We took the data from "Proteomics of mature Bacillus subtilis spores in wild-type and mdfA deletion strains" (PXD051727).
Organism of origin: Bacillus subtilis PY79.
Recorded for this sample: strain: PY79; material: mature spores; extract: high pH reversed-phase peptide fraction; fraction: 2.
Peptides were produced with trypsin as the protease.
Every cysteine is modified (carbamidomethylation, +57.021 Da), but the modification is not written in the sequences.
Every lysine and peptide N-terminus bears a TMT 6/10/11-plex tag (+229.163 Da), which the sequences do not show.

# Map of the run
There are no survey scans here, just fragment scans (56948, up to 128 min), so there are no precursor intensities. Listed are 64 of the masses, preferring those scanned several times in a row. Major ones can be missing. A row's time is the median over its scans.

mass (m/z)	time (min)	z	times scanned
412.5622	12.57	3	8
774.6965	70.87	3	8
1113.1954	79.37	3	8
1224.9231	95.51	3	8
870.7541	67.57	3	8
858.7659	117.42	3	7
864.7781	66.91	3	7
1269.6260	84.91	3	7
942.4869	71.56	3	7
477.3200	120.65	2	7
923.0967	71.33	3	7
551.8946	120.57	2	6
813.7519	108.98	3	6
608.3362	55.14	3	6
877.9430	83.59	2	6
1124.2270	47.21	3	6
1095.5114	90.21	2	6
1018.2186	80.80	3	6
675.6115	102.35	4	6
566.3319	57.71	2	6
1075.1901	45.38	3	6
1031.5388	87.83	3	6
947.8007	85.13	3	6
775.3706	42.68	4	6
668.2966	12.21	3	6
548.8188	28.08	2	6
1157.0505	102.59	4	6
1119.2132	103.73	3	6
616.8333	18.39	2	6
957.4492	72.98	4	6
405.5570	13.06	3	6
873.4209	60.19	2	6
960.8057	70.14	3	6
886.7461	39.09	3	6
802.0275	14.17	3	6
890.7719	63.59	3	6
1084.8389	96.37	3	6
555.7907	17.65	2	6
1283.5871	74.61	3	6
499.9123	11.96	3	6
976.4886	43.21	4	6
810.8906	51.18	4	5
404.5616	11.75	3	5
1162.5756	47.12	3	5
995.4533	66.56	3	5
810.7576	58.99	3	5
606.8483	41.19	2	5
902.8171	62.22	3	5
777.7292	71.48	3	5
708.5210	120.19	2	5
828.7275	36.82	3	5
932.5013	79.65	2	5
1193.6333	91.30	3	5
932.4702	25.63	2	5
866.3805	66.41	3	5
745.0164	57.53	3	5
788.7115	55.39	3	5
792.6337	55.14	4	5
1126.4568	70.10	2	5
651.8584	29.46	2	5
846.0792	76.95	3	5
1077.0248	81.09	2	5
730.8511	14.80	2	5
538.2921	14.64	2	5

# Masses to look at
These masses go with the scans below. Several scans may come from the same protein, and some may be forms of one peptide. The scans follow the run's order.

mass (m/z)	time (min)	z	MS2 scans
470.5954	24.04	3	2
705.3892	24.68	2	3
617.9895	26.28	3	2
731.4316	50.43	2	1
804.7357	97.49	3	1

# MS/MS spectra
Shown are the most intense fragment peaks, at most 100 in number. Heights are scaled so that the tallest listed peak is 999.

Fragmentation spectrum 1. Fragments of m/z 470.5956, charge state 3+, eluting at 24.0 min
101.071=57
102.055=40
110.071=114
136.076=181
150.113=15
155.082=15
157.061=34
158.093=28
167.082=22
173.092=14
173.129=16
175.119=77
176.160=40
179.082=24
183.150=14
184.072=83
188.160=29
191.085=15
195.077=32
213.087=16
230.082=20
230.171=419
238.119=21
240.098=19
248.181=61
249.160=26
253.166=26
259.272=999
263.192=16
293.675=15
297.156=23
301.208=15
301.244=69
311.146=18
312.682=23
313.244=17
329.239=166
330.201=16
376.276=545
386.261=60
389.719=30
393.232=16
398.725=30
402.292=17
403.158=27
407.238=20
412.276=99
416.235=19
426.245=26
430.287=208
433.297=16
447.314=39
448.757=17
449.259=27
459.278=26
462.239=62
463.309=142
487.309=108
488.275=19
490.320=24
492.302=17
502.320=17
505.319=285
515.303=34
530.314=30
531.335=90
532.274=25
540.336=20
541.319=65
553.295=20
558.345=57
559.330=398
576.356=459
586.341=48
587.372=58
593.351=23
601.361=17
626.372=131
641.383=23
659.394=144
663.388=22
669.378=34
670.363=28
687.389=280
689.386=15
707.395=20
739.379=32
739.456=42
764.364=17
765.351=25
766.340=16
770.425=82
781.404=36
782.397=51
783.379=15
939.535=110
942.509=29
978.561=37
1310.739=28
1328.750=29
Identified fragments: 376.276 -> y1 +K | 505.319 -> y2 +E | 253.166 -> y2++ | 576.356 -> y3 +A | 329.239 -> b1 +V | 430.287 -> b2 +T | 559.330 -> b3 +E | 687.389 -> b4 +Q | 487.309 -> y2-H2O | 558.345 -> y3-H2O | 532.274 -> y7-H2O++ | 412.276 -> b2-H2O | 541.319 -> b3-H2O | 669.378 -> b4-H2O | 670.363 -> b4-NH3 | 770.425 -> b5-CH4SO | 301.244 -> a1 | 402.292 -> a2 | 531.335 -> a3 | 659.394 -> a4 | 101.071 -> immonium Q | 102.055 -> immonium E | 230.171 -> intact tag
Leading candidate: VTEQM(ox)AEK
Probability: 99%

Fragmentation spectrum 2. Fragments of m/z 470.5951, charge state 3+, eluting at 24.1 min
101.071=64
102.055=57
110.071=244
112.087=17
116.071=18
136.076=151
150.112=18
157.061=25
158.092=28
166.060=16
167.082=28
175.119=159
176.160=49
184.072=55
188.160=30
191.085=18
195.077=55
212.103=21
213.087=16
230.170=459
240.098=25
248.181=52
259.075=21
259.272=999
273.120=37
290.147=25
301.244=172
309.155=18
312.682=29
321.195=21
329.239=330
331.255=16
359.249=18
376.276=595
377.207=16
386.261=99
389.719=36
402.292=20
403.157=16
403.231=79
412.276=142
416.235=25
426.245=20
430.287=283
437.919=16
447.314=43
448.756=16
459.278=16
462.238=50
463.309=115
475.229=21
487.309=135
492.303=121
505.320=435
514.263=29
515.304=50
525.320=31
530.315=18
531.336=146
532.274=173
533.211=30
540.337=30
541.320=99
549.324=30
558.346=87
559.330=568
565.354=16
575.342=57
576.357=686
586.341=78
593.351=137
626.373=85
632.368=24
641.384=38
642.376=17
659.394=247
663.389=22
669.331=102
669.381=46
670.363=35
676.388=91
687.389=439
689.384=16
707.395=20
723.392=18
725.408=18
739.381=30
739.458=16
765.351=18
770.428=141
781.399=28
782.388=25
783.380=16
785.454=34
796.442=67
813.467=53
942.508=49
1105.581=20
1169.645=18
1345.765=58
Same precursor as scan 1 and at about the same time. Recurring here: scan 1's b1, b2, b3, b4, y1, y2 and y3.
Identified fragments: 376.276 -> y1 +K | 505.320 -> y2 +E | 576.357 -> y3 +A | 723.392 -> y4 +M(ox) | 329.239 -> b1 +V | 430.287 -> b2 +T | 559.330 -> b3 +E | 687.389 -> b4 +Q | 359.249 -> y1-NH3 | 487.309 -> y2-H2O | 558.346 -> y3-H2O | 532.274 -> y7-H2O++ | 412.276 -> b2-H2O | 541.320 -> b3-H2O | 669.381 -> b4-H2O | 670.363 -> b4-NH3 | 770.428 -> b5-CH4SO | 301.244 -> a1 | 402.292 -> a2 | 531.336 -> a3 | 659.394 -> a4 | 101.071 -> immonium Q | 102.055 -> immonium E | 230.170 -> intact tag
Leading candidate: VTEQM(ox)AEK
Probability: 99%

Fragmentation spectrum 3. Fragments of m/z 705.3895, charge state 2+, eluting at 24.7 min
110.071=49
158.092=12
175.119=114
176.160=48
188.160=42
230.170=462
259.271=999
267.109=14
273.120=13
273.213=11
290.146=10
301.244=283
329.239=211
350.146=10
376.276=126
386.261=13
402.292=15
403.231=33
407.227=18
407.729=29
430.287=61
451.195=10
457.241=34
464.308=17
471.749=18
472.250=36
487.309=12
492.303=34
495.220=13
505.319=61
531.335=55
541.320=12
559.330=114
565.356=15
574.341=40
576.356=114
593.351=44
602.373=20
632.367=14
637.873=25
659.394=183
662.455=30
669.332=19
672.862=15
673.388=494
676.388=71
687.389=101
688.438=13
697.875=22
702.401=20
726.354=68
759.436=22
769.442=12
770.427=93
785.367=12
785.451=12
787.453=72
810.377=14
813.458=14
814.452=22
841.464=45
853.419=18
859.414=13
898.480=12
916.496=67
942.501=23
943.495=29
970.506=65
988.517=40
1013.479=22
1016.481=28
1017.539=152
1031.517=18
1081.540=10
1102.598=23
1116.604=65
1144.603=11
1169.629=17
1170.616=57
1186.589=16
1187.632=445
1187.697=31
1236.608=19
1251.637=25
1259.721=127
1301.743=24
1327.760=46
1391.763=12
Same neutral mass as scan 1, at another charge. The peaks in common include that scan's b1, b2, b3, b4, y1, y2 and y3.
Identified fragments: 376.276 -> y1 +K | 505.319 -> y2 +E | 576.356 -> y3 +A | 1081.540 -> y7 | 329.239 -> b1 +V | 430.287 -> b2 +T | 559.330 -> b3 +E | 687.389 -> b4 +Q | 487.309 -> y2-H2O | 787.453 -> y5-CH4SO | 916.496 -> y6-CH4SO | 1017.539 -> y7-CH4SO | 541.320 -> b3-H2O | 770.427 -> b5-CH4SO | 841.464 -> b6-CH4SO | 970.506 -> b7-CH4SO | 301.244 -> a1 | 402.292 -> a2 | 531.335 -> a3 | 659.394 -> a4 | 673.388 -> precursor-CH4SO++ | 230.170 -> intact tag
Leading candidate: VTEQM(ox)AEK
Probability: 99%

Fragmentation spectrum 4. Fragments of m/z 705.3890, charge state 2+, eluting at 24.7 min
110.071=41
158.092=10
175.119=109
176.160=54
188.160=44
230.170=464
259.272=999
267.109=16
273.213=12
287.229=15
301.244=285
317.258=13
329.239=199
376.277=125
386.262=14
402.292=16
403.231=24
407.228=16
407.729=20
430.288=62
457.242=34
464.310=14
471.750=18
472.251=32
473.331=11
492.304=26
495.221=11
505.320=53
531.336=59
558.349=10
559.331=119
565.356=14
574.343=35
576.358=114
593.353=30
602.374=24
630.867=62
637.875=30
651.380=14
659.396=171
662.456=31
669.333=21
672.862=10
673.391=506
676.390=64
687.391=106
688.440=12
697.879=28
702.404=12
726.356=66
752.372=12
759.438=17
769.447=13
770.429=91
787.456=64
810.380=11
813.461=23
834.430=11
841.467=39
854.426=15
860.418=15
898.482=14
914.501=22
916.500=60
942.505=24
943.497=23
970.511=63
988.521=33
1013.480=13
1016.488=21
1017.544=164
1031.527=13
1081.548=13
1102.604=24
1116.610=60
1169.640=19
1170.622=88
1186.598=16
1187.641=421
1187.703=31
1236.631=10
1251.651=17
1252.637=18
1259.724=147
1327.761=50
Same neutral mass as scan 2, at another charge. Recurring here: scan 2's b1, b2, b3, b4, y1, y2 and y3.
Identified fragments: 376.277 -> y1 +K | 505.320 -> y2 +E | 576.358 -> y3 +A | 1081.548 -> y7 | 329.239 -> b1 +V | 430.288 -> b2 +T | 559.331 -> b3 +E | 687.391 -> b4 +Q | 834.430 -> b5 +M(ox) | 558.349 -> y3-H2O | 787.456 -> y5-CH4SO | 916.500 -> y6-CH4SO | 1017.544 -> y7-CH4SO | 770.429 -> b5-CH4SO | 841.467 -> b6-CH4SO | 970.511 -> b7-CH4SO | 1016.488 -> b7-H2O | 301.244 -> a1 | 402.292 -> a2 | 531.336 -> a3 | 659.396 -> a4 | 673.391 -> precursor-CH4SO++ | 230.170 -> intact tag
Leading candidate: VTEQM(ox)AEK
Probability: 99%

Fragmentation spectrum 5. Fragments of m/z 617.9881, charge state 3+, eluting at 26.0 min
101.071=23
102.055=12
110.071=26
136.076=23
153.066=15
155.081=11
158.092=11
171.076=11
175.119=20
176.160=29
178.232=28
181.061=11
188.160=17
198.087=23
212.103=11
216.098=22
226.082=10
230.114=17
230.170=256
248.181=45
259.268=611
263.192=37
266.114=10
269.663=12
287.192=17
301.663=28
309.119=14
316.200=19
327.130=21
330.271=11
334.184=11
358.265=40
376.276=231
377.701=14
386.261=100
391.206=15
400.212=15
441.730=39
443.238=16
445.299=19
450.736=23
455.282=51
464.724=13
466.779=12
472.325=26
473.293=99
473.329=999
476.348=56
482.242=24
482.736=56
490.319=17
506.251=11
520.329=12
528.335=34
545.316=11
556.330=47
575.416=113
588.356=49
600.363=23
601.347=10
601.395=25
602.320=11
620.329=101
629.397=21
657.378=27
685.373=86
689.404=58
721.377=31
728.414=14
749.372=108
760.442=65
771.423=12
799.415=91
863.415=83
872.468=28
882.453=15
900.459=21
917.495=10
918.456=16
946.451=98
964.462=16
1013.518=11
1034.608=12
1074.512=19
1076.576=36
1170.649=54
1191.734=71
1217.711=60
Identified fragments: 376.276 -> y1 +K | 473.329 -> y2 +P | 588.356 -> y3 +D | 689.404 -> y4 +T | 760.442 -> y5 +A | 287.192 -> b1 +G | 386.261 -> b2 +V | 473.293 -> b3 +S | 620.329 -> b4 +M(ox) | 749.372 -> b5 +E | 863.415 -> b6 +N | 964.462 -> b7 +T | 455.282 -> b3-H2O | 556.330 -> b4-CH4SO | 602.320 -> b4-H2O | 685.373 -> b5-CH4SO | 799.415 -> b6-CH4SO | 900.459 -> b7-CH4SO | 946.451 -> b7-H2O | 1074.512 -> b8-H2O | 358.265 -> a2 | 445.299 -> a3 | 721.377 -> a5 | 198.087 -> int NT-H2O | 212.103 -> int TQ-H2O | 216.098 -> int NT | 230.114 -> int TQ | 101.071 -> immonium Q | 102.055 -> immonium E | 230.170 -> intact tag
Leading candidate: GVSM(ox)ENTQATDPK
Probability: 99%

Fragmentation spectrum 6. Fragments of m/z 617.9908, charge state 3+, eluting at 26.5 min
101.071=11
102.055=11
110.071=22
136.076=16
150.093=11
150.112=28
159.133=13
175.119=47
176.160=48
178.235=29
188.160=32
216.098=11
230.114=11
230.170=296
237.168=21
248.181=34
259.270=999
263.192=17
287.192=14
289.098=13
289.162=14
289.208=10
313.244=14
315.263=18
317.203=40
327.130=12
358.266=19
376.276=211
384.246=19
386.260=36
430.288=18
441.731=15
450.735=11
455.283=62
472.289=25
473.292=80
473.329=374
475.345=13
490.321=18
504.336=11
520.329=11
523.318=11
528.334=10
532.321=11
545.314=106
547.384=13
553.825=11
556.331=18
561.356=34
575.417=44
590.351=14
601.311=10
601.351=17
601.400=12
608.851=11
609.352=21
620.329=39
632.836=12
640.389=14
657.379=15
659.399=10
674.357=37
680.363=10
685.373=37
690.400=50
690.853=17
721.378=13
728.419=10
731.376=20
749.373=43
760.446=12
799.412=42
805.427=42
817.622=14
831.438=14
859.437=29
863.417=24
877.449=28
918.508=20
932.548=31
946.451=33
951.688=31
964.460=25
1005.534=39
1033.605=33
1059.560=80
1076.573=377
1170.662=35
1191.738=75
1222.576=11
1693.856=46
The same precursor as scan 5. Shared peaks include that scan's b3, b4, b5, b6, b7, y1, y2 and y5.
Identified fragments: 376.276 -> y1 +K | 473.329 -> y2 +P | 237.168 -> y2++ | 760.446 -> y5 +ATD | 287.192 -> b1 +G | 386.260 -> b2 +V | 473.292 -> b3 +S | 620.329 -> b4 +M(ox) | 749.373 -> b5 +E | 863.417 -> b6 +N | 964.460 -> b7 +T | 455.283 -> b3-H2O | 556.331 -> b4-CH4SO | 685.373 -> b5-CH4SO | 799.412 -> b6-CH4SO | 946.451 -> b7-H2O | 358.266 -> a2 | 721.378 -> a5 | 101.071 -> immonium Q | 102.055 -> immonium E | 230.170 -> intact tag
Leading candidate: GVSM(ox)ENTQATDPK
Probability: 99%
Probable co-eluting peptide: SLDEGQK/2 at m/z 617.86, with 430.288 -> b2 | 504.336 -> y2 | 545.314 -> b3 | 561.356 -> y3 | 674.357 -> b4 | 690.400 -> y4 | 731.376 -> b5 | 805.427 -> y5 | 859.437 -> b6 | 918.508 -> y6

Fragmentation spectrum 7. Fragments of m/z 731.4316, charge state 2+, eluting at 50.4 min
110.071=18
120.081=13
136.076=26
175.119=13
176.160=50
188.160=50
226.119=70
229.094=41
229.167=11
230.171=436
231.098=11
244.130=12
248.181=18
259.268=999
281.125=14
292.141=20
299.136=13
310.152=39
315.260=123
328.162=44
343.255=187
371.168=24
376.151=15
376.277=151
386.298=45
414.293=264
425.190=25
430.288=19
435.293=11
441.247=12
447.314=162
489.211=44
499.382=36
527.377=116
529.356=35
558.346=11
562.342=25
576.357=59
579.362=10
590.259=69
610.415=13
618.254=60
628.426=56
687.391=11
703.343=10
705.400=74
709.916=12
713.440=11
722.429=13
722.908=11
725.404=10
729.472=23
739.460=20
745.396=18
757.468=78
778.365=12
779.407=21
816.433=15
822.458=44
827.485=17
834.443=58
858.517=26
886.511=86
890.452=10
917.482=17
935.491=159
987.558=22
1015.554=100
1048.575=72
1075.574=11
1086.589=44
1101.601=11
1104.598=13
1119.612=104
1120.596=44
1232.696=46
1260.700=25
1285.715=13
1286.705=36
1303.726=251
Identified fragments: 376.277 -> y1 +K | 447.314 -> y2 +A | 576.357 -> y3 +E | 705.400 -> y4 +E | 834.443 -> y5 +E | 935.491 -> y6 +T | 1048.575 -> y7 +I | 1119.612 -> y8 +A | 343.255 -> b1 +L | 414.293 -> b2 +A | 527.377 -> b3 +I | 628.426 -> b4 +T | 757.468 -> b5 +E | 886.511 -> b6 +E | 1015.554 -> b7 +E | 1086.589 -> b8 +A | 430.288 -> y2-NH3 | 558.346 -> y3-H2O | 687.391 -> y4-H2O | 816.433 -> y5-H2O | 917.482 -> y6-H2O | 1101.601 -> y8-H2O | 610.415 -> b4-H2O | 739.460 -> b5-H2O | 315.260 -> a1 | 386.298 -> a2 | 499.382 -> a3 | 729.472 -> a5 | 858.517 -> a6 | 987.558 -> a7 | 722.429 -> precursor-H2O++ | 231.098 -> int TE | 230.171 -> intact tag
Leading candidate: LAITEEEAK
Probability: 99%

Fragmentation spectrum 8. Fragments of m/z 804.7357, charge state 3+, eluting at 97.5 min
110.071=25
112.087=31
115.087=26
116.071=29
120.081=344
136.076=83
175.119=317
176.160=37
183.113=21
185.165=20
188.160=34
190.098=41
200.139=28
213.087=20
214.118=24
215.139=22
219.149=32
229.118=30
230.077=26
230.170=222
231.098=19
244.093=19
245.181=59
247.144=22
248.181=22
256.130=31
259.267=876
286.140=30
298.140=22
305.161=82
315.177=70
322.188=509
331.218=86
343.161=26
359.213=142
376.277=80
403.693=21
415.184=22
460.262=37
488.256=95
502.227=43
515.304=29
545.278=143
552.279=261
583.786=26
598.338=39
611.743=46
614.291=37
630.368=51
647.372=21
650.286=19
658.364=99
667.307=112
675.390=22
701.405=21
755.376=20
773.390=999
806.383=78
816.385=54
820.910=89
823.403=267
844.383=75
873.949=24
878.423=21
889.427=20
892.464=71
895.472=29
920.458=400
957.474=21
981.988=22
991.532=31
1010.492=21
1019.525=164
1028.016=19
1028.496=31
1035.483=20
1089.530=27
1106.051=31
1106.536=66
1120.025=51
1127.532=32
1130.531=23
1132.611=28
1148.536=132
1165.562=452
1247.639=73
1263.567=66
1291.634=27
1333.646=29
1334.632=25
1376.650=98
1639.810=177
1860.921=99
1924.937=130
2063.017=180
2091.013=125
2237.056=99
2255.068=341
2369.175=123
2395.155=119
Identified fragments: 175.119 -> y1 +R | 322.188 -> y2 +F | 552.279 -> y4 +TE | 667.307 -> y5 +D | 823.403 -> y6 +R | 1165.562 -> y9 +NLD | 1639.810 -> y13 | 1924.937 -> y16 +GLD | 359.213 -> b1 +E | 488.256 -> b2 +E | 545.278 -> b3 +G | 658.364 -> b4 +L | 773.390 -> b5 +D | 920.458 -> b6 +F | 1019.525 -> b7 +V | 1132.611 -> b8 +L | 1247.639 -> b9 +D | 1860.921 -> b14 | 2091.013 -> b16 +TE | 305.161 -> y2-NH3 | 806.383 -> y6-NH3 | 403.693 -> y6-NH3++ | 1148.536 -> y9-NH3 | 1263.567 -> y10-NH3 | 1376.650 -> y11-NH3 | 755.376 -> b5-H2O | 331.218 -> a1 | 460.262 -> a2 | 630.368 -> a4 | 892.464 -> a6 | 991.532 -> a7 | 2063.017 -> a16 | 213.087 -> int TE-H2O | 219.149 -> int FV-CO | 229.118 -> int LD | 230.077 -> int DN | 231.098 -> int TE | 247.144 -> int FV | 286.140 -> int GLD | 343.161 -> int LDN | 415.184 -> int EGLD | 502.227 -> int RDTE | 112.087 -> immonium R-NH3 | 120.081 -> immonium F | 230.170 -> intact tag
Leading candidate: EEGLDFVLDNLDRDTEFR
Probability: 99%

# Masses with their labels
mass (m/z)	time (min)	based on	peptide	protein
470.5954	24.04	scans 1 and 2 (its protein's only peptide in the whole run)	VTEQM(ox)AEK	ndk (rests on one peptide)
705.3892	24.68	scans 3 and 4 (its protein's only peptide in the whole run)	VTEQM(ox)AEK	ndk (rests on one peptide)
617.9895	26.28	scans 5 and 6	GVSM(ox)ENTQATDPK	gerKC
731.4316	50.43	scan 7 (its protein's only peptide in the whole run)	LAITEEEAK	gatC (rests on one peptide)
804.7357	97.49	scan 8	EEGLDFVLDNLDRDTEFR	gerKC

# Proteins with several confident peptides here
- Scans 5, 6 and 8: 2 peptides of Spore germination protein KC (gerKC, P49941). These scans cover residues 115-132 and 210-222 of its 407 residues.